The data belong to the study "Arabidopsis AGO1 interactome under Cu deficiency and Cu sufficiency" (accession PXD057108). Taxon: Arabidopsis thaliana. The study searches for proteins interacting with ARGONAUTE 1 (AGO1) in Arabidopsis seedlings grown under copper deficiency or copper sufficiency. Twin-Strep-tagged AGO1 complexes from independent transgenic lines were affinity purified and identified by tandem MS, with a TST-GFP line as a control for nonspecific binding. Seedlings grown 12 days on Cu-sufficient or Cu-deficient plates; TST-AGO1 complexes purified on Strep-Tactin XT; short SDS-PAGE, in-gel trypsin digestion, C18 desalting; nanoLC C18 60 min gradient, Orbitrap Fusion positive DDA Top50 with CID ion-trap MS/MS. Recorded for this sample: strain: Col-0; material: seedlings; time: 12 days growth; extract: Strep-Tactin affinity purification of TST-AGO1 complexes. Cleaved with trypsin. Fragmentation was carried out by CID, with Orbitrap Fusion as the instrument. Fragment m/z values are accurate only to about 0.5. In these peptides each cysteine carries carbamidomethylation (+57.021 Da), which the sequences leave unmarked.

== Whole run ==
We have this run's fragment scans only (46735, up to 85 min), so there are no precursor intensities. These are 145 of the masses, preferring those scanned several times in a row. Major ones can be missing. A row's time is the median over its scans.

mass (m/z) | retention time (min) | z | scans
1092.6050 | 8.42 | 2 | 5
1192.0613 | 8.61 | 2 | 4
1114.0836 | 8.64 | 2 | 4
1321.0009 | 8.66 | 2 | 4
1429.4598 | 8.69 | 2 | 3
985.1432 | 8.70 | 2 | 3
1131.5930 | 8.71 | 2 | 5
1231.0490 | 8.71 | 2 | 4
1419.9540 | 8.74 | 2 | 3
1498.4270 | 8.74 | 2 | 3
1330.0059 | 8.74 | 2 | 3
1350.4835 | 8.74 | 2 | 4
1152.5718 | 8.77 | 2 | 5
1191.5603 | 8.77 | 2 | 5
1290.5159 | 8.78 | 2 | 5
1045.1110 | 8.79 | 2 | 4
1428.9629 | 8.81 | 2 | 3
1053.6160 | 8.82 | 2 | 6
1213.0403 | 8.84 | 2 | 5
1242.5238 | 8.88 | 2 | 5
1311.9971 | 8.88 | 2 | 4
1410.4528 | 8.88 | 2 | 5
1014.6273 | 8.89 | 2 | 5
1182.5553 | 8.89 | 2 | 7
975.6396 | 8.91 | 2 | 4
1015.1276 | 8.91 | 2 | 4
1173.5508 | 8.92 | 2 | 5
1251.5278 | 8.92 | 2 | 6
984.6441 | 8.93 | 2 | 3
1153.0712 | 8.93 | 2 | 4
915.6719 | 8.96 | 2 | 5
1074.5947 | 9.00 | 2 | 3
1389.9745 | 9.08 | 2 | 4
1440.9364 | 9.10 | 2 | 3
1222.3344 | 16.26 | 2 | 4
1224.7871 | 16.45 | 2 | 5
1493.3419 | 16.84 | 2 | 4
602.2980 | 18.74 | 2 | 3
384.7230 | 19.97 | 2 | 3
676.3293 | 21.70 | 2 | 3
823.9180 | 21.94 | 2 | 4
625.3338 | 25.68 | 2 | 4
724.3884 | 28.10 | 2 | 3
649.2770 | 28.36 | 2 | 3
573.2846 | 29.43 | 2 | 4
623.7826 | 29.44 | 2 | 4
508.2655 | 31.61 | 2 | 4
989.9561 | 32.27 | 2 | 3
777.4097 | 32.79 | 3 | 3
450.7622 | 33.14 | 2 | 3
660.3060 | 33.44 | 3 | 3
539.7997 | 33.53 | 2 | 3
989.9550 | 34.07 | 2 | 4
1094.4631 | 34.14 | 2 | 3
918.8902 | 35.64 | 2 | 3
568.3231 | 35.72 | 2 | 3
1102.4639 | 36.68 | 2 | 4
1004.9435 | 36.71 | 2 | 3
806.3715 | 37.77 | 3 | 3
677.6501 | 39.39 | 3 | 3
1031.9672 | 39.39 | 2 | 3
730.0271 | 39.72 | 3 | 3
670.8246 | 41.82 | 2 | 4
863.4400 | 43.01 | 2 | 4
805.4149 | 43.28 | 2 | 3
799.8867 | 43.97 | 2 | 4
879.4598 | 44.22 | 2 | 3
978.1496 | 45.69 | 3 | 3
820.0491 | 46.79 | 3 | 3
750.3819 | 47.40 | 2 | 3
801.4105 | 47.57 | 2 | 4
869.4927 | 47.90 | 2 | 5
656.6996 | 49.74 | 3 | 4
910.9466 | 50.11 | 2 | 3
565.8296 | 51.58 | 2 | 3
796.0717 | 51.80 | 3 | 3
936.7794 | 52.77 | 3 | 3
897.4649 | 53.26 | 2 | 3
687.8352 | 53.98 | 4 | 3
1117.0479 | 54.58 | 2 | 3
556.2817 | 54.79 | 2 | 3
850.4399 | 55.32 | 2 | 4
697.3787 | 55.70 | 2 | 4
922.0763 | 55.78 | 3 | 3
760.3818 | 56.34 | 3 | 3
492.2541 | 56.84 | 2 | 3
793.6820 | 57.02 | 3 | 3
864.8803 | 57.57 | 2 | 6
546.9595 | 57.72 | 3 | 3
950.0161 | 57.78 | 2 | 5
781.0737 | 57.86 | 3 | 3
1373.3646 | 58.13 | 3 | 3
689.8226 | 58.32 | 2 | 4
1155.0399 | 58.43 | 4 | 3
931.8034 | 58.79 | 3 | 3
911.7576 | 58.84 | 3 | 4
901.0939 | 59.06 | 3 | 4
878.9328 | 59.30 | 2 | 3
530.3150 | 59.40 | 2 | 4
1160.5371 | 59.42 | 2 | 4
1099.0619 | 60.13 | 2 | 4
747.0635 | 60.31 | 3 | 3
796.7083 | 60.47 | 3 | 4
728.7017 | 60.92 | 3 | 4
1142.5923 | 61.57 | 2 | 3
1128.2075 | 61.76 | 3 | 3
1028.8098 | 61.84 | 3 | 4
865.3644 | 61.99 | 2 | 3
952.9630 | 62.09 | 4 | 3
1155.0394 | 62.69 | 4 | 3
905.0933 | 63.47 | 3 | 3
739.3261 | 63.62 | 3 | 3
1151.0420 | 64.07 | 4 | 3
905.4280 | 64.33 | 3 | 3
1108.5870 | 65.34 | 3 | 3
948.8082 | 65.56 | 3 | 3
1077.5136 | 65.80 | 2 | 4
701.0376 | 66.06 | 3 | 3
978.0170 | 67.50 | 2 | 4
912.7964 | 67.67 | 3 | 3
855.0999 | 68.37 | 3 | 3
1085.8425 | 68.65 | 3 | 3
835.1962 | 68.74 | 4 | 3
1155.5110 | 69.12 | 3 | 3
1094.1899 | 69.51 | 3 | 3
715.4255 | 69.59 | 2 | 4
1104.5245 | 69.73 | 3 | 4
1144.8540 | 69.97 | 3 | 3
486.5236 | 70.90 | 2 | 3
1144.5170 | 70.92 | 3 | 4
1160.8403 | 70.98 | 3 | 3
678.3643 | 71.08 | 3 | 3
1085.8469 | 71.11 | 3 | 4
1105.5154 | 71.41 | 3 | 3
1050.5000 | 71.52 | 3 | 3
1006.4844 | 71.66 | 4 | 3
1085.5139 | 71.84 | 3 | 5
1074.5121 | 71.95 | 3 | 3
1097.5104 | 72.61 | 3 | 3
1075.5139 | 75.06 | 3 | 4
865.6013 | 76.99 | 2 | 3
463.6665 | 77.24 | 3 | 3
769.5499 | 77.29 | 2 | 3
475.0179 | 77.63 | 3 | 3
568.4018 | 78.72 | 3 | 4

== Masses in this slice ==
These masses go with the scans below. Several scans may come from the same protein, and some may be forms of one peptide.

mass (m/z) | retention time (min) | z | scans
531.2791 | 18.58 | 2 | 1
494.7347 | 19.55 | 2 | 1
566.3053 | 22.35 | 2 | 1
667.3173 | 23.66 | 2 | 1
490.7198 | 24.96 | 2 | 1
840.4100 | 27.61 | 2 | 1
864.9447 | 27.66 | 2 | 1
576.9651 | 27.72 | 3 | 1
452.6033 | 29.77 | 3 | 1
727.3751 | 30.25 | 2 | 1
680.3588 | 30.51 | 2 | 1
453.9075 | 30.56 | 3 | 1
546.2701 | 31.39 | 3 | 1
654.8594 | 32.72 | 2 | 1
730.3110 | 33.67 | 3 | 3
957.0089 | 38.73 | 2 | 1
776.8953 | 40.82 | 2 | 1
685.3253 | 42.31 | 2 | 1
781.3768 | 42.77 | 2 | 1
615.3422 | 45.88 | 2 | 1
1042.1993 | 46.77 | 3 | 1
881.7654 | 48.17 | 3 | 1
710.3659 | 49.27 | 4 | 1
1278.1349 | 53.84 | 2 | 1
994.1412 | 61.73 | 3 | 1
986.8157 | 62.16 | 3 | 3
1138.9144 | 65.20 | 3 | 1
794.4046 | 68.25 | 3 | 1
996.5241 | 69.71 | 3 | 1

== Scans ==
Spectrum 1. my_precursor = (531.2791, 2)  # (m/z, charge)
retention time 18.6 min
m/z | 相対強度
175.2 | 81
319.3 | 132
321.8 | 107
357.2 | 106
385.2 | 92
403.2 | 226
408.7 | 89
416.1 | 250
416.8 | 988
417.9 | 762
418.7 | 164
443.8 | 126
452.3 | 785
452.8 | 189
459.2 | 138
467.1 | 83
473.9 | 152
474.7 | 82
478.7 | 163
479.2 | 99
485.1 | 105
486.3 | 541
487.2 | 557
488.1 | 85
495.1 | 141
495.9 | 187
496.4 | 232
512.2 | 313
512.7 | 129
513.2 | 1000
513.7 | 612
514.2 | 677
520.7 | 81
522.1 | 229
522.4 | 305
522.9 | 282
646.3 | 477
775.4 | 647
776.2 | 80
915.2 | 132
Matched peaks: 416.1 b4 | 452.3 y8^2 | 487.2 b5 | 488.1 b5 13C | 522.4 prec-18^2 | 646.3 y6 | 775.4 y7 | 776.2 y7 13C
Candidates:
* SAKEAEEVAK (prob. 0.99)
Source protein: 3-oxoacyl-[acyl-carrier-protein] reductase, chloroplastic (At1g24360, P33207)

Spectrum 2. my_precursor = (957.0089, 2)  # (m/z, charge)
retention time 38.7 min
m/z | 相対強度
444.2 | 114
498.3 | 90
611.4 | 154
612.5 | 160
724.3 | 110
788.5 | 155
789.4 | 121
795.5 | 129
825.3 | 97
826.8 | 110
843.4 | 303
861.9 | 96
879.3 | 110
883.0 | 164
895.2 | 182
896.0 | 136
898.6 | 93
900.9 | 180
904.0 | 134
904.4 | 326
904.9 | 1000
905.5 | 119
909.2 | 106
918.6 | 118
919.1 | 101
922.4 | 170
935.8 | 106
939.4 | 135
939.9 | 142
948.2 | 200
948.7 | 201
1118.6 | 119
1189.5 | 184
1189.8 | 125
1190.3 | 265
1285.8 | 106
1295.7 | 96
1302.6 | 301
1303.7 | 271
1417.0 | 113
Matched peaks: 498.3 b5 | 611.4 b6 | 724.3 b7 | 788.5 y7 | 795.5 b8 | 879.3 y16^2 | 948.2 prec-18^2 | 1118.6 y10 | 1189.5 y11 | 1295.7 b13 | 1302.6 y12 | 1303.7 y12 13C
Candidates:
* VGKNVIIANSEGIQEADR (prob. 0.90)
Source protein: Glucose-1-phosphate adenylyltransferase large subunit 1, chloroplastic (ADG2, P55229)

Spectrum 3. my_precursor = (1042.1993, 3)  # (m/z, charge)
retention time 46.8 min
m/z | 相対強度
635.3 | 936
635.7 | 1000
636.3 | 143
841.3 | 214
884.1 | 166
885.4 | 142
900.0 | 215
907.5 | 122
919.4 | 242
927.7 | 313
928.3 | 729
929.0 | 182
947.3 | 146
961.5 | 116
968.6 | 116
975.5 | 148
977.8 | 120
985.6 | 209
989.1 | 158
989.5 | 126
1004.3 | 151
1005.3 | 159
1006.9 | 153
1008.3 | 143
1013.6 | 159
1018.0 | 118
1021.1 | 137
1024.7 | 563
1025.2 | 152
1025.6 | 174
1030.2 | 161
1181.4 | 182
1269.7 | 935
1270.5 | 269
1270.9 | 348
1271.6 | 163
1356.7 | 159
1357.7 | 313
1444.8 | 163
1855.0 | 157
Matched peaks: 635.7 y11^2 | 841.3 b17^2 | 928.3 b19^2 | 1024.7 b21^2 | 1269.7 y11 | 1270.5 y11 13C | 1356.7 y12 | 1855.0 b19
Candidates:
* QLKPTPVSPDGSTAVDSSSPPSTTELQIQR picked at isotope +1 (prob. 0.45)
* something unlisted (prob. 0.55)
Source protein: AT3g61870/F21F14_40 (F21F14.40, Q9M277), if the peptide is right

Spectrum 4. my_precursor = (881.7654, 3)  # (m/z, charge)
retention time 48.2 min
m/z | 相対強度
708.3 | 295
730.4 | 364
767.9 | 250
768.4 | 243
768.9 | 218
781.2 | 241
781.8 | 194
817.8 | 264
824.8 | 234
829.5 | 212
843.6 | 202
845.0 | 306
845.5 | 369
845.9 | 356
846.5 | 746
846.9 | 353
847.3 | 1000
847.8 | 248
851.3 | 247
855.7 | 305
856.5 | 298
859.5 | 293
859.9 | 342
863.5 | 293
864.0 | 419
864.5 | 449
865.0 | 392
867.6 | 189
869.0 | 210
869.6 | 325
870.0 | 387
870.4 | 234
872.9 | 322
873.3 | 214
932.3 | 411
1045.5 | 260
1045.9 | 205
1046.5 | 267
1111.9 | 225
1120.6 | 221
Matched peaks: 730.4 y8 | 845.5 y9 | 932.3 y10 | 1045.5 y11
Candidates:
* ESEKDPLIAAEN[Deamidated]GSGVLSDGGGGVQQK (prob. 0.45)
* something unlisted (prob. 0.55)
Source protein: UDP-xylose transporter 3 (UXT3, Q8RXL8), if the peptide is right

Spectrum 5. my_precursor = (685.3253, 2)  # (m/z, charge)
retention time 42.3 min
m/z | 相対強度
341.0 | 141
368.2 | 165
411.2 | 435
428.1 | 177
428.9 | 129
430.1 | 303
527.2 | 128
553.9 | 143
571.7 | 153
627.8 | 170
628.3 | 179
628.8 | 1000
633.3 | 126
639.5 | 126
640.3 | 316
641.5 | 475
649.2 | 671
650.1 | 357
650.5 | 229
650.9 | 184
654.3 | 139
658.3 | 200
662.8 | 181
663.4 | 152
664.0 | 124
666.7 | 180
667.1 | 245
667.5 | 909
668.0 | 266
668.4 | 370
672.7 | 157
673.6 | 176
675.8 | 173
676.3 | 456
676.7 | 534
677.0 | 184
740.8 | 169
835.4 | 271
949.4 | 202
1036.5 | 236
Matched peaks: 430.1 y4-18 | 649.2 y7 | 650.1 y7 13C | 676.7 prec-18^2 | 835.4 y9 | 949.4 y10 | 1036.5 y11
Candidates:
* YGLSNGESGGMLGK (prob. 0.90)
Source protein: Protein phosphatase 1 regulatory inhibitor subunit PPP1R8 homolog (At5g47790, Q9FIK2)

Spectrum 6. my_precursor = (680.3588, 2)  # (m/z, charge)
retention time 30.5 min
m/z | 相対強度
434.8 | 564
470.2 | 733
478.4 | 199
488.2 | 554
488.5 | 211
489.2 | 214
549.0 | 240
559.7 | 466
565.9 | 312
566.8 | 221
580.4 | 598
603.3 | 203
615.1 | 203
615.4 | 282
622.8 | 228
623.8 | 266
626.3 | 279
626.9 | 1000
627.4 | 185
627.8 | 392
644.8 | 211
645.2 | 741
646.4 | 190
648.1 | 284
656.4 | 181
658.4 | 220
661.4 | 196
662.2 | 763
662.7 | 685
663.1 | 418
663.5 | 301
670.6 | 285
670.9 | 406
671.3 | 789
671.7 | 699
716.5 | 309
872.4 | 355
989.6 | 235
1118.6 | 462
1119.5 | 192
Matched peaks: 488.2 y4 | 559.7 y9^2 | 603.3 y5 | 615.1 y10-18^2 | 623.8 y10^2 | 626.3 b5-18 | 671.3 prec-18^2 | 716.5 y6 | 872.4 b7 | 989.6 y8 | 1118.6 y9 | 1119.5 y9 13C
Candidates:
* IQECIIDKNAR (prob. 0.99)
Source protein: Glucose-1-phosphate adenylyltransferase large subunit 1, chloroplastic (ADG2, P55229)

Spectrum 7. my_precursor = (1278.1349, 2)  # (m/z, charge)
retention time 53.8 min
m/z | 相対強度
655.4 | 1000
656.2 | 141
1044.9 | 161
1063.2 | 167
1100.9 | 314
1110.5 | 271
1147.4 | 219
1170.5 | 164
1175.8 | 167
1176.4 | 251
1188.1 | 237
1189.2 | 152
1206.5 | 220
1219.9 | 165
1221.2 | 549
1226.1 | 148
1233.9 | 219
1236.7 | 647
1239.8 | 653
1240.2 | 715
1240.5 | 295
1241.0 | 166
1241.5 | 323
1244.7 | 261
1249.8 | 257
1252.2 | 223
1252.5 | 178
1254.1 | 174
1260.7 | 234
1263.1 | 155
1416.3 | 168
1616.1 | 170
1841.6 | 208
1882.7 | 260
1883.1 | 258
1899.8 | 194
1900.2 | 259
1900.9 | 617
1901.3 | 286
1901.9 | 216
Matched peaks: 655.4 y5 | 656.2 y5 13C | 1100.9 y9 | 1883.1 b18-17 | 1900.2 b18
Candidates:
* NVIIANSEGIQEADRSSDGFYIR picked at isotope +1 (prob. 0.60)
* something unlisted (prob. 0.40)
Source protein: Glucose-1-phosphate adenylyltransferase large subunit 1, chloroplastic (ADG2, P55229), if the peptide is right

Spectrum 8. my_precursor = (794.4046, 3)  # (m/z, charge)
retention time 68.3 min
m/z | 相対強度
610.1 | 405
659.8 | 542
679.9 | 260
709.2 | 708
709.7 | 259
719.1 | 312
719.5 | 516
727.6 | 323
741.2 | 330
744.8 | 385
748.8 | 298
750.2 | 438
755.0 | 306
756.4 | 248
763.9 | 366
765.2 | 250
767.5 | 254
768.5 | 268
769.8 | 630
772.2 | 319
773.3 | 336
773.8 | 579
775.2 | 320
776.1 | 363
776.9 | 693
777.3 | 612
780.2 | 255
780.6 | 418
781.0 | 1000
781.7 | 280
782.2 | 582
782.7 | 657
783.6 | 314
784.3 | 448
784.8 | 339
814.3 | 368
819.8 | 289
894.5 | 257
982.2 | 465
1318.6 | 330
Matched peaks: 610.1 b12^2 | 659.8 b13^2 | 709.2 b14^2 | 744.8 b15^2 | 775.2 b8 | 1318.6 b13
Candidates:
* LPPPPDASDEEAVVAYNTLLNR (prob. 0.60)
* something unlisted (prob. 0.40)
Source protein: Protein phosphatase 1 regulatory inhibitor subunit PPP1R8 homolog (At5g47790, Q9FIK2), if the peptide is right

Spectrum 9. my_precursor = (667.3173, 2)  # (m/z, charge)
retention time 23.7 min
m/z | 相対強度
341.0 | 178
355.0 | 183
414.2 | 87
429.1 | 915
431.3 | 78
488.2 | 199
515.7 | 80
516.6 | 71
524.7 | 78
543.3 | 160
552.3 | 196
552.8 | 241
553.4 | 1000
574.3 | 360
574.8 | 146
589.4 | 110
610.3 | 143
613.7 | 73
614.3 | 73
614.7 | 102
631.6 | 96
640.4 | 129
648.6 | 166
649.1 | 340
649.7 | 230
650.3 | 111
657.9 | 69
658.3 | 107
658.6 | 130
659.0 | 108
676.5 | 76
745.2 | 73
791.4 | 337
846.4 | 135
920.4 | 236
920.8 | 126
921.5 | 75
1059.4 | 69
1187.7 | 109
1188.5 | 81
Matched peaks: 414.2 b4 | 431.3 y4 | 488.2 y5 | 524.7 y10^2 | 543.3 b5 | 574.3 y11^2 | 589.4 y6 | 640.4 b6-18 | 658.3 b6 | 658.6 prec-18^2 | 676.5 y7 | 745.2 b7 | 791.4 y8 | 846.4 b8 | 920.4 y9 | 1059.4 b11 | 1187.7 b12 | 1188.5 b12 13C
Candidates:
* ADVQEDSTGGVQK (prob. 0.99)
Source protein: Protein FREE1 (FREE1, Q9ASS2)

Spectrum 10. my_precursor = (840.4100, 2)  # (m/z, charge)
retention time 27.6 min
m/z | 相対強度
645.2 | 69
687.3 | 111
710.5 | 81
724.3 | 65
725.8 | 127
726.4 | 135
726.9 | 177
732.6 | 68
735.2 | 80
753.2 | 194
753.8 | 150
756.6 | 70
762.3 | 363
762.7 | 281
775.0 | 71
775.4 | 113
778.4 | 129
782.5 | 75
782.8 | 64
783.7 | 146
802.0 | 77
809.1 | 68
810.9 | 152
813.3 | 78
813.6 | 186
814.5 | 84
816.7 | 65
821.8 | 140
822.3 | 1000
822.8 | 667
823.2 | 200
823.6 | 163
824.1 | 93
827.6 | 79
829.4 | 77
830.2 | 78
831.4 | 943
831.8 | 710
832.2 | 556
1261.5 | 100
Matched peaks: 687.3 y5 | 762.3 y13^2 | 831.4 prec-18^2 | 1261.5 y11
Candidates:
* RFDSEVSGDREVQR (prob. 0.90)
Source protein: 26S proteasome regulatory subunit 6A homolog A (RPT5A, Q9SEI2) (or a close relative)

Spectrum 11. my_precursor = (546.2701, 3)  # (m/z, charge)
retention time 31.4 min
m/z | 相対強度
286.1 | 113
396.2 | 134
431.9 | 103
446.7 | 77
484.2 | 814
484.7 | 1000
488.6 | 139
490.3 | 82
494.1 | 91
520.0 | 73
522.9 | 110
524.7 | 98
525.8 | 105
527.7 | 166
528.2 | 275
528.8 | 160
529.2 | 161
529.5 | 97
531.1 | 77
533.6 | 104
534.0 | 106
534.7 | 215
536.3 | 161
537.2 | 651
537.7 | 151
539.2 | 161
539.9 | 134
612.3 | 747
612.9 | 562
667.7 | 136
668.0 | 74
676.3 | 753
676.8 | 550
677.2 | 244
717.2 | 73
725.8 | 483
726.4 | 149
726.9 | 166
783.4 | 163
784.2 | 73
Matched peaks: 286.1 b3 | 396.2 y7^2 or b4-18 | 446.7 y8^2 | 484.7 y13^3 | 490.3 y9^2 | 522.9 y14^3 | 612.3 y11^2 | 676.3 y12^2 | 725.8 y13^2 | 783.4 y14^2
Candidates:
* ADVQEDSTGGVQKFR (prob. 0.99)
Source protein: Protein FREE1 (FREE1, Q9ASS2)

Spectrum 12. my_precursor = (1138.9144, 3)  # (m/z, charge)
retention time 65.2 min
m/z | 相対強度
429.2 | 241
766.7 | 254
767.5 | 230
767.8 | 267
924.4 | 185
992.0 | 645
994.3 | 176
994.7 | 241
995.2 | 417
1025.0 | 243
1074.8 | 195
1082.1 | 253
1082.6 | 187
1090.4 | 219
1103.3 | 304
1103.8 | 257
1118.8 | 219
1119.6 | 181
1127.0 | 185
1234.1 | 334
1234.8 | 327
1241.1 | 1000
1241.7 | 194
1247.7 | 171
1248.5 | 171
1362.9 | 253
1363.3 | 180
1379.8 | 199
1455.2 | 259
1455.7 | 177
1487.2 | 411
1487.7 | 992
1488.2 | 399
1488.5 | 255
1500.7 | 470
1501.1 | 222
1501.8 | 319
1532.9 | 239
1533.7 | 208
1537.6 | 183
Matched peaks: 924.4 y8 | 992.0 y26^3 | 1025.0 y27^3 | 1074.8 b19^2 | 1379.8 y12 | 1487.7 y26^2
Candidates:
* LIDVPM[Oxidation]SNCINSGINKVYILTQYNSASLNR picked at isotope +1 (prob. 0.60)
* something unlisted (prob. 0.40)
Source protein: Glucose-1-phosphate adenylyltransferase large subunit 1, chloroplastic (ADG2, P55229), if the peptide is right

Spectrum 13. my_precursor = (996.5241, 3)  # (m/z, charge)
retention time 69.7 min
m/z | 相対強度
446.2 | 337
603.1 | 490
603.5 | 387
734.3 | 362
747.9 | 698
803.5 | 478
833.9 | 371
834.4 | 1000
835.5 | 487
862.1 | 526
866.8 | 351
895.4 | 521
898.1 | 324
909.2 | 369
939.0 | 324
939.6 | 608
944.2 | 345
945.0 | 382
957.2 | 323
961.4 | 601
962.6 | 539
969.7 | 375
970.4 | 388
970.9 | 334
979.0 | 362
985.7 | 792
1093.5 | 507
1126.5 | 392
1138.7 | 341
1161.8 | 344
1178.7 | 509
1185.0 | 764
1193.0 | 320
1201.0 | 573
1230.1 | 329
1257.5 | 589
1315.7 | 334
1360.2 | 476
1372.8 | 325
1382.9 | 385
Matched peaks: 603.1 y5 | 747.9 y13^2 or b14^2 | 803.5 y7 | 1093.5 b20^2 | 1193.0 b22^2 | 1257.5 b23^2 | 1360.2 y24^2
Candidates:
* GIVPLIKVDEISQTIDSDNFTVQNSVR (prob. 0.90)
Source protein: Probable plastid-lipid-associated protein 2, chloroplastic (PAP2, O49629)

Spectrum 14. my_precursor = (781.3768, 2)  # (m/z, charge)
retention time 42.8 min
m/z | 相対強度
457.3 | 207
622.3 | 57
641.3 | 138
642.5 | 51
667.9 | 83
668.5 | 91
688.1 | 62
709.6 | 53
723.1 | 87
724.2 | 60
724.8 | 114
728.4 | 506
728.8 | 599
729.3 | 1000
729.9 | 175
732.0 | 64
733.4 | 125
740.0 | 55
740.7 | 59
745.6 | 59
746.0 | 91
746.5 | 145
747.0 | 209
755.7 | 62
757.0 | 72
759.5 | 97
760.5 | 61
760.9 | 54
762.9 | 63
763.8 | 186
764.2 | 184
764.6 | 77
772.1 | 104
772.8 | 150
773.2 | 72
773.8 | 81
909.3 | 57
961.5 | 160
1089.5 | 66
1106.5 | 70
Matched peaks: 728.8 y6 | 745.6 b6-18 | 763.8 b6 | 772.8 prec-18^2
Candidates:
* CHSSYKALDDPIR (prob. 0.60)
* something unlisted (prob. 0.40)
Source protein: Uncharacterized protein (AXX17_At5g21520, A0A178UHA8), if the peptide is right

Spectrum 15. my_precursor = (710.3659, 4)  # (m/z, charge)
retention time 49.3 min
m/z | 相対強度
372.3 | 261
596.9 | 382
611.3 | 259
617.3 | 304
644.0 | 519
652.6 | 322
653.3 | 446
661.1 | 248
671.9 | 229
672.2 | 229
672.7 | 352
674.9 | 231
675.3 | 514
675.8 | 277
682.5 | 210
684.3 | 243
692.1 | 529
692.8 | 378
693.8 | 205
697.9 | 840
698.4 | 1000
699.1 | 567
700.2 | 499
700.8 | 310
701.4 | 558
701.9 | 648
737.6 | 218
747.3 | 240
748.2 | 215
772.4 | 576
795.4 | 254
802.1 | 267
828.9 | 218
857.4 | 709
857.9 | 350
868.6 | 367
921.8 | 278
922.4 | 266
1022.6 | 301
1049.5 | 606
Matched peaks: 611.3 b6 | 644.0 y11^2 or y17^3 | 772.4 y13^2 | 795.4 b8 | 828.9 y14^2 | 857.4 y7 | 857.9 y15^2 | 921.8 y16^2 | 1022.6 y18^2
Candidates:
* VGKNVIIANSEGIQEADRSSDGFYIR (prob. 0.90)
Source protein: Glucose-1-phosphate adenylyltransferase large subunit 1, chloroplastic (ADG2, P55229)

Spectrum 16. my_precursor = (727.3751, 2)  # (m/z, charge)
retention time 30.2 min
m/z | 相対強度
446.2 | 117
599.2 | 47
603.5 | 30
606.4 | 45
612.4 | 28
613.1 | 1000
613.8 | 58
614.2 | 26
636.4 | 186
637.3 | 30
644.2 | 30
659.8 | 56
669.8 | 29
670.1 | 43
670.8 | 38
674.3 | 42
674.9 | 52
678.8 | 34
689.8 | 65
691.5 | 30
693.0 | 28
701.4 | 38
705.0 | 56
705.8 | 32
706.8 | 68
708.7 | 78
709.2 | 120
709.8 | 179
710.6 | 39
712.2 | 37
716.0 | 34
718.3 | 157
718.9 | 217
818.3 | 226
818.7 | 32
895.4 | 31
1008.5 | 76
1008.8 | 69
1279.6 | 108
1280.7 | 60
Matched peaks: 446.2 b4 | 599.2 b6-17 | 636.4 y5 | 637.3 y5 13C | 718.3 prec-18^2 | 818.3 b8 | 895.4 y8 | 1008.5 y9 | 1279.6 b12 | 1280.7 b12 13C
Candidates:
* SRSDLGSDLYGKR (prob. 0.90)
Source protein: Protein FREE1 (FREE1, Q9ASS2)

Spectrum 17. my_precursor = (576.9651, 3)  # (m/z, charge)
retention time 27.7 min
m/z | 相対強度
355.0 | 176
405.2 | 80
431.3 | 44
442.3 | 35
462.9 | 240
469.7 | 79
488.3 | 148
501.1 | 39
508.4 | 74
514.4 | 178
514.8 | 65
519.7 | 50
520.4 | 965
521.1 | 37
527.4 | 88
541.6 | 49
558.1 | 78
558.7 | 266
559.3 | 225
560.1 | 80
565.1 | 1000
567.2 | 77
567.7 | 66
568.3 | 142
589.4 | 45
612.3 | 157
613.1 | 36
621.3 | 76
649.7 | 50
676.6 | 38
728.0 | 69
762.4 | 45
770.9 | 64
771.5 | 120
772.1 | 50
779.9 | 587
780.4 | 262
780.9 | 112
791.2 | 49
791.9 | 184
Against scan 9, the neutral mass is about 395.25 Da heavier. The peaks in common include scan 9's y4, y5, y6 and y7.
Matched peaks: 405.2 b8^2 | 431.3 y4 | 469.7 b9^2 | 488.3 y5 | 520.4 y15^3 | 527.4 b10^2 | 589.4 y6 | 612.3 b12-18^2 | 621.3 b12^2 | 676.6 y7 | 728.0 b15^2 | 779.9 y15^2 | 791.9 b16^2
Candidates:
* AVPKADVQEDSTGGVQK (prob. 0.99)
Source protein: Protein FREE1 (FREE1, Q9ASS2)

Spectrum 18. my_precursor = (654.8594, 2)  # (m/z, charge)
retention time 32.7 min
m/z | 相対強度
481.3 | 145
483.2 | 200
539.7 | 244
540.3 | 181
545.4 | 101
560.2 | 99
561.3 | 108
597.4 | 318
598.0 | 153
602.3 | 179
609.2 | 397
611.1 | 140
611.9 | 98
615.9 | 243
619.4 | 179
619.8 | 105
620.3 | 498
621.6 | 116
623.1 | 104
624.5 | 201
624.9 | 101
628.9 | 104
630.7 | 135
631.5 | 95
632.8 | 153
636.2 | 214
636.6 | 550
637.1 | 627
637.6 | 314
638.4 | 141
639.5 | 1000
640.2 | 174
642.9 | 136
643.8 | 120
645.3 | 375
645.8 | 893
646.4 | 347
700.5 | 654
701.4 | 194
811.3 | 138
Matched peaks: 481.3 b4 | 609.2 b5 | 645.8 prec-18^2 | 700.5 y8 | 701.4 y8 13C
Candidates:
* VMIHQPLGTAGGK (prob. 0.90)
Source protein: ATP-dependent Clp protease proteolytic subunit 3, chloroplastic (CLPP3, Q9SXJ6)

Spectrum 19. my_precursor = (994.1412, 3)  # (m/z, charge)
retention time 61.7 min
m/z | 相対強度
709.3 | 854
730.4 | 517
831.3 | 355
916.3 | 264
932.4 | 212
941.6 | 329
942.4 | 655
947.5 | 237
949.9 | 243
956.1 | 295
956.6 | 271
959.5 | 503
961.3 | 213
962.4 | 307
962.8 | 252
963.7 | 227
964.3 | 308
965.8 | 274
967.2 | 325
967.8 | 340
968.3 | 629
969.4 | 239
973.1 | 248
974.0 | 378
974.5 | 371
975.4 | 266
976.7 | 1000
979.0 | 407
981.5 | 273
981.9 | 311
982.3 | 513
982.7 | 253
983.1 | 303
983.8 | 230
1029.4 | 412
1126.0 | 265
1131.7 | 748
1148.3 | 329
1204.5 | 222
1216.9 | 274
Matched peaks: 730.4 y7 | 831.3 y8 | 916.3 y27^3 or b18-18^2 | 959.5 y9 | 961.3 b19^2 | 981.5 b10 | 1029.4 y20^2 | 1126.0 b22^2 | 1131.7 y11
Candidates:
* AYNSNGLGFGDGYVEVLAATQTPGESGKR and a sodium ion in place of a proton (+21.982 Da), position not fixed by the fragments (prob. 0.40)
* something unlisted (prob. 0.60)
Source protein: Glucose-1-phosphate adenylyltransferase large subunit 1, chloroplastic (ADG2, P55229), if the peptide is right

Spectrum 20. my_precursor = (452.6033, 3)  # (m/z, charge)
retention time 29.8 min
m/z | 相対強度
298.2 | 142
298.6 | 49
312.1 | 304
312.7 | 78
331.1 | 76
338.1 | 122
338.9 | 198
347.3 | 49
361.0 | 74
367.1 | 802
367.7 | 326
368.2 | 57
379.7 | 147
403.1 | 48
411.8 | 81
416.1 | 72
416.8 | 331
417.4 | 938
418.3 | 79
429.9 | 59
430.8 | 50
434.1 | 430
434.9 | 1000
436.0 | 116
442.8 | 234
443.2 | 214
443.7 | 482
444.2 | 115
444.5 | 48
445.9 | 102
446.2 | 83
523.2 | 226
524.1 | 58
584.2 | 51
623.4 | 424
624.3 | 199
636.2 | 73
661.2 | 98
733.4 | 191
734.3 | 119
Matched peaks: 312.1 b6^2 | 338.1 y2 | 361.0 b7^2 | 367.1 y7^2 | 416.8 y8^2 | 417.4 b8^2 | 445.9 b9^2 | 523.2 y5 | 623.4 b6 | 624.3 b6 13C | 636.2 y6 | 733.4 y7 | 734.3 y7 13C
Candidates:
* RAKPAVPIGGAYR (prob. 0.98)
Source protein: Glucose-1-phosphate adenylyltransferase large subunit 1, chloroplastic (ADG2, P55229)

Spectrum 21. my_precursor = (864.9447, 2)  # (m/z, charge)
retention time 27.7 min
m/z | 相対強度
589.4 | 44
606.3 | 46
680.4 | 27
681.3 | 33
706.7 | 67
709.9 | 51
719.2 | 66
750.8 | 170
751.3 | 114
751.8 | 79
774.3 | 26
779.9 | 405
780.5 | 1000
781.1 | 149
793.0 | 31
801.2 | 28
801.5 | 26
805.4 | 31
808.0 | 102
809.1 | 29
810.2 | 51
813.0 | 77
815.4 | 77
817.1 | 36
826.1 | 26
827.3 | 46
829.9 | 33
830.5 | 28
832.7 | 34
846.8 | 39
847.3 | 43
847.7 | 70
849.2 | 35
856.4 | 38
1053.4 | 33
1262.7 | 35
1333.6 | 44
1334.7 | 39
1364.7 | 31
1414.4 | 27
Matched peaks: 589.4 y6 | 681.3 b7 | 779.9 y15^2 | 1262.7 y12 | 1333.6 y13 | 1334.7 y13 13C
Candidates:
* AVPKADVQEDSTGGVQK (prob. 0.99)
Source protein: Protein FREE1 (FREE1, Q9ASS2)

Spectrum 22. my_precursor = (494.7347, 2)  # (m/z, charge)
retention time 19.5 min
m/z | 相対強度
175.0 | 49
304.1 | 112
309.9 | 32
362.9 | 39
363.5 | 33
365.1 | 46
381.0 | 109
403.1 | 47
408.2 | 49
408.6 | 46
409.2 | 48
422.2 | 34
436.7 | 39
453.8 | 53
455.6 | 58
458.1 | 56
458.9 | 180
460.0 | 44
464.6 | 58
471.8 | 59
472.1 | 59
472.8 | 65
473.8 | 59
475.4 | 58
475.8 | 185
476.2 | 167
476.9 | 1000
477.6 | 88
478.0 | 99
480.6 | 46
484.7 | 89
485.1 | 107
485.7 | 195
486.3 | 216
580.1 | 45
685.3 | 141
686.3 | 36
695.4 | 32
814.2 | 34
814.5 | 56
Matched peaks: 175.0 y1 | 304.1 y2 | 381.0 a3 | 485.7 prec-18^2 | 580.1 y4 | 685.3 b5 | 686.3 b5 13C | 695.4 y5 | 814.5 b6
Candidates:
* HRDFEER (prob. 0.35)
* something unlisted (prob. 0.65)
Source protein: Ribonuclease TUDOR 2 (TSN2, Q9FLT0) (or a close relative), if the peptide is right

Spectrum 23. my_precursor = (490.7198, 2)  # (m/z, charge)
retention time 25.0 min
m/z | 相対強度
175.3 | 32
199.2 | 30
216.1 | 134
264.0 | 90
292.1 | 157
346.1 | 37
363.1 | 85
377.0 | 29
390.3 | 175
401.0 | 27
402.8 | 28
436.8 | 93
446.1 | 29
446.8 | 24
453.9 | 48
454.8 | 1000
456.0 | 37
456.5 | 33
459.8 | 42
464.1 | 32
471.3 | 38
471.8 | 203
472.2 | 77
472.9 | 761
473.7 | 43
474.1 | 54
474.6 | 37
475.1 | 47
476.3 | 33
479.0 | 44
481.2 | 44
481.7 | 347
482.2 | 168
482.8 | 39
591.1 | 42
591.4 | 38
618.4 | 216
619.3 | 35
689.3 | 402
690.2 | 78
Matched peaks: 175.3 y1 | 264.0 a2 | 292.1 b2 | 363.1 b3 | 390.3 y3 | 471.3 y4-18 | 472.2 y4-17 | 481.7 prec-18^2 | 618.4 y5 | 619.3 y5 13C | 689.3 y6 | 690.2 y6 13C
Candidates:
* CMAEVSQR (prob. 0.98)
Source protein: Protein FREE1 (FREE1, Q9ASS2)

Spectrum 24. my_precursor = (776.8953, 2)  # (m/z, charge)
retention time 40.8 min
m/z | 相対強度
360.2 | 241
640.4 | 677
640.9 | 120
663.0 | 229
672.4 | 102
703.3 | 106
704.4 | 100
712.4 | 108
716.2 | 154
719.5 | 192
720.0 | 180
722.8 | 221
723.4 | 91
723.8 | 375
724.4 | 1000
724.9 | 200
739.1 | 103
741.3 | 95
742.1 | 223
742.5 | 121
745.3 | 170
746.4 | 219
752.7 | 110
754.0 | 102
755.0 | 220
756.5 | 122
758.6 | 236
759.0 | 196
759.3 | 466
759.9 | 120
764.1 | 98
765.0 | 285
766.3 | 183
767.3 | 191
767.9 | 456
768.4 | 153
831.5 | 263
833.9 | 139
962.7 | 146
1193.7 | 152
Matched peaks: 360.2 y3 | 640.4 y11^2 | 703.3 y6 | 767.9 prec-18^2 | 831.5 y7 | 962.7 y8 | 1193.7 b11
Candidates:
* ASDFGLMKIDDKGR (prob. 0.90)
Source protein: Glucose-1-phosphate adenylyltransferase large subunit 1, chloroplastic (ADG2, P55229)

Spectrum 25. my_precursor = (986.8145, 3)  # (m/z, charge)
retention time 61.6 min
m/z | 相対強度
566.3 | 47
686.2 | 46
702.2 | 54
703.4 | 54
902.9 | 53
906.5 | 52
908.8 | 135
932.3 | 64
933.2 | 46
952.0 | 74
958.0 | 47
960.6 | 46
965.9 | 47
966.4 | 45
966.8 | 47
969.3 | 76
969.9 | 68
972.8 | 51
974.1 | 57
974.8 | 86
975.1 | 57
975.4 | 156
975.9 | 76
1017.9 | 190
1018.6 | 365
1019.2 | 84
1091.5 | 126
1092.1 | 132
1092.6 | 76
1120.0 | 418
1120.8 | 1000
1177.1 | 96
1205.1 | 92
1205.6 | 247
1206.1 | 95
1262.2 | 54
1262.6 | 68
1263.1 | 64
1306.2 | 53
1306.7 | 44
Matched peaks: 566.3 y11^2 | 703.4 b7-17 | 906.5 b9-18 | 908.8 y27^3 | 932.3 y18^2 | 1017.9 y20^2 | 1091.5 y21^2 | 1120.0 y22^2 | 1205.1 y24^2 | 1262.2 y25^2
Candidates:
* AYNSNGLGFGDGYVEVLAATQTPGESGKR (prob. 0.90)
Source protein: Glucose-1-phosphate adenylyltransferase large subunit 1, chloroplastic (ADG2, P55229)

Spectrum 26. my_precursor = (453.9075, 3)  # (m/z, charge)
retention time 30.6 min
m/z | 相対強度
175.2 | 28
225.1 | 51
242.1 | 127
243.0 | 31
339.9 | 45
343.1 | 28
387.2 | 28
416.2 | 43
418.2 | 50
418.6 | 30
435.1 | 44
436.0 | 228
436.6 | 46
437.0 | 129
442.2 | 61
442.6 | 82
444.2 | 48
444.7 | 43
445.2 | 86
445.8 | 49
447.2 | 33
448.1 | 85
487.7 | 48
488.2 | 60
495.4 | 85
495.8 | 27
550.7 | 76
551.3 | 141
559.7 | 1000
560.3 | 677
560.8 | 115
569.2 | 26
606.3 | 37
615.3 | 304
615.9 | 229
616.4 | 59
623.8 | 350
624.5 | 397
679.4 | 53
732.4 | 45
The same neutral mass as scan 6, in a different charge state and at about the same time. Shared peaks include scan 6's y4, y9^2 and y10^2.
Matched peaks: 175.2 y1 | 242.1 b2 | 448.1 prec-18^3 | 488.2 y4 | 495.4 y8^2 | 551.3 y9-17^2 or y9-18^2 | 559.7 y9^2 | 623.8 y10^2
Candidates:
* IQECIIDKNAR (prob. 0.99)
Source protein: Glucose-1-phosphate adenylyltransferase large subunit 1, chloroplastic (ADG2, P55229)

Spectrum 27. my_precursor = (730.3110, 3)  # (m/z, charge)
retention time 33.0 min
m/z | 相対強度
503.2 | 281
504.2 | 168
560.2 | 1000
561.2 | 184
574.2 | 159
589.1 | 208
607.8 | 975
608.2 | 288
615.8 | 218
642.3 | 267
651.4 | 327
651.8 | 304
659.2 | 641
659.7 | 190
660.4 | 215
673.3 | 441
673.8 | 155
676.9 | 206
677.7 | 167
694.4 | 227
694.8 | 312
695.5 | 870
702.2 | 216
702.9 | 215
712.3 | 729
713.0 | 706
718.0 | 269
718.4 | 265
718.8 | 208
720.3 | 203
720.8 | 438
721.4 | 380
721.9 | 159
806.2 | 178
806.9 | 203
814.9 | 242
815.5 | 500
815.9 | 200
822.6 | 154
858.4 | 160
Matched peaks: 713.0 b13^2 | 720.8 y13^2 | 814.9 b15^2 | 858.4 b16^2
Candidates:
* SDETSDDEDELTSFGSMPVK (prob. 0.45)
* something unlisted (prob. 0.55)
Source protein: E3 ubiquitin-protein ligase HOS1 (HOS1, Q84JU6), if the peptide is right

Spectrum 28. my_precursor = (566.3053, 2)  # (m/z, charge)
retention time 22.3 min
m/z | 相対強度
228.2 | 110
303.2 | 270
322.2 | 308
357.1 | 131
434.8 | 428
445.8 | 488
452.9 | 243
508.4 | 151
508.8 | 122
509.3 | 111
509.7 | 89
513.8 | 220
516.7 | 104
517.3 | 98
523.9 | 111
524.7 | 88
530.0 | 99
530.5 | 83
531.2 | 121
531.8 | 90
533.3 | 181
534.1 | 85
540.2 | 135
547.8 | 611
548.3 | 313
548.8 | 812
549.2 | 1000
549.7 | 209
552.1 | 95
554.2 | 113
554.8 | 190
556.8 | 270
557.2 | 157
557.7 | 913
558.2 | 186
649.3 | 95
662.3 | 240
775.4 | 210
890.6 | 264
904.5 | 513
Matched peaks: 228.2 b2 | 303.2 y2 | 357.1 b3 | 452.9 y7^2 | 516.7 y8^2 | 533.3 y4 | 534.1 y4 13C | 557.7 prec-18^2 | 662.3 y5 | 775.4 y6 | 904.5 y7
Candidates:
* VQELETEKR (prob. 0.99)
Source protein: Glucose-1-phosphate adenylyltransferase large subunit 1, chloroplastic (ADG2, P55229)

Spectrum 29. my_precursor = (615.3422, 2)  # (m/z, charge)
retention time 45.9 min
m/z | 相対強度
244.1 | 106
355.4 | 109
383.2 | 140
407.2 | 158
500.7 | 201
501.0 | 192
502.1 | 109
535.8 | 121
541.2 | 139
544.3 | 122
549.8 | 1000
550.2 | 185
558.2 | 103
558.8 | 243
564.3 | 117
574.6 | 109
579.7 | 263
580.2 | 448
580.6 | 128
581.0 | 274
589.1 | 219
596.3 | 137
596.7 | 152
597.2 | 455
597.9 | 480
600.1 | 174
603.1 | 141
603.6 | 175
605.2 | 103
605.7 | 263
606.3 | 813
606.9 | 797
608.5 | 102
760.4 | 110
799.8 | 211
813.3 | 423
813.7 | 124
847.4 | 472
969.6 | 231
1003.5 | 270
Matched peaks: 244.1 y2-17 | 383.2 b4 | 549.8 b11^2 or y11-18^2 | 558.8 y11^2 | 606.3 prec-18^2 | 760.4 y7 | 847.4 y8 | 969.6 b10 | 1003.5 y10
Candidates:
* LLGVSGNKEAEL (prob. 0.99)
Source protein: Glutaredoxin-C4 (GRXC4, Q8LFQ6)

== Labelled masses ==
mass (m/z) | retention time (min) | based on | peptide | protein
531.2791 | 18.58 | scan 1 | SAKEAEEVAK | At1g24360
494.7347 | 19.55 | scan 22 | HRDFEER (only a guess) | TSN2 (or a close relative), if the peptide is right
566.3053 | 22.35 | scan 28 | VQELETEKR | ADG2
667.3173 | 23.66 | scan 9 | ADVQEDSTGGVQK | FREE1
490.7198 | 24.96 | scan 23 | CMAEVSQR | FREE1
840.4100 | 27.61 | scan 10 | RFDSEVSGDREVQR | RPT5A (or a close relative)
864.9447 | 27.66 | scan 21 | AVPKADVQEDSTGGVQK | FREE1
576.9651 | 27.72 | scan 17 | AVPKADVQEDSTGGVQK | FREE1
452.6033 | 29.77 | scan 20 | RAKPAVPIGGAYR | ADG2
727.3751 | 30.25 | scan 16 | SRSDLGSDLYGKR | FREE1
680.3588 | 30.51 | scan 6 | IQECIIDKNAR | ADG2
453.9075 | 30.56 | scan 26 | IQECIIDKNAR | ADG2
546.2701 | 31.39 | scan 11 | ADVQEDSTGGVQKFR | FREE1
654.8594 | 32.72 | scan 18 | VMIHQPLGTAGGK | CLPP3
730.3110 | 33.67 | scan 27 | SDETSDDEDELTSFGSMPVK (only a guess) | HOS1, if the peptide is right
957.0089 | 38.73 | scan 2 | VGKNVIIANSEGIQEADR | ADG2
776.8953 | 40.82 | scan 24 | ASDFGLMKIDDKGR | ADG2
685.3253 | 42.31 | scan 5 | YGLSNGESGGMLGK | At5g47790
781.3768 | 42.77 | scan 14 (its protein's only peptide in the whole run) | CHSSYKALDDPIR (uncertain) | Uncharacterized protein (A0A178UHA8), if the peptide is right (rests on one peptide)
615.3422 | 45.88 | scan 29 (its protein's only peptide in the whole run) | LLGVSGNKEAEL | GRXC4 (rests on one peptide)
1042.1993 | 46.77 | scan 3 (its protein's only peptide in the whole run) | QLKPTPVSPDGSTAVDSSSPPSTTELQIQR picked at isotope +1 (only a guess) | F21F14.40, if the peptide is right (rests on one peptide)
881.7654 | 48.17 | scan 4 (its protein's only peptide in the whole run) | ESEKDPLIAAEN[Deamidated]GSGVLSDGGGGVQQK (only a guess) | UXT3, if the peptide is right (rests on one peptide)
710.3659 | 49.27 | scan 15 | VGKNVIIANSEGIQEADRSSDGFYIR | ADG2
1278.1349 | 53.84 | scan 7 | NVIIANSEGIQEADRSSDGFYIR picked at isotope +1 (uncertain) | ADG2, if the peptide is right
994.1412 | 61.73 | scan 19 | AYNSNGLGFGDGYVEVLAATQTPGESGKR + a sodium ion in place of a proton (+21.982 Da) (site open) (only a guess) | ADG2, if the peptide is right
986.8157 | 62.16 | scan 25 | AYNSNGLGFGDGYVEVLAATQTPGESGKR | ADG2
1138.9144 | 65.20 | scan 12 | LIDVPM[Oxidation]SNCINSGINKVYILTQYNSASLNR picked at isotope +1 (uncertain) | ADG2, if the peptide is right
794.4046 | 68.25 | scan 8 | LPPPPDASDEEAVVAYNTLLNR (uncertain) | At5g47790, if the peptide is right
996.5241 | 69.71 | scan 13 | GIVPLIKVDEISQTIDSDNFTVQNSVR | PAP2

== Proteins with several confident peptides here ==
- Scans 2, 6, 15, 20, 24, 25, 26 and 28: 7 peptides of Glucose-1-phosphate adenylyltransferase large subunit 1, chloroplastic (ADG2, P55229). These scans cover residues 77-85, 110-122, 157-185, 251-264 and 468-504 of its 522 residues. Scans 7, 12 and 19 may belong here too.
- Scans 9, 11, 16, 17, 21 and 23: 5 peptides of Protein FREE1 (FREE1, Q9ASS2). These scans cover residues 216-228, 299-317 and 510-517 of its 601 residues.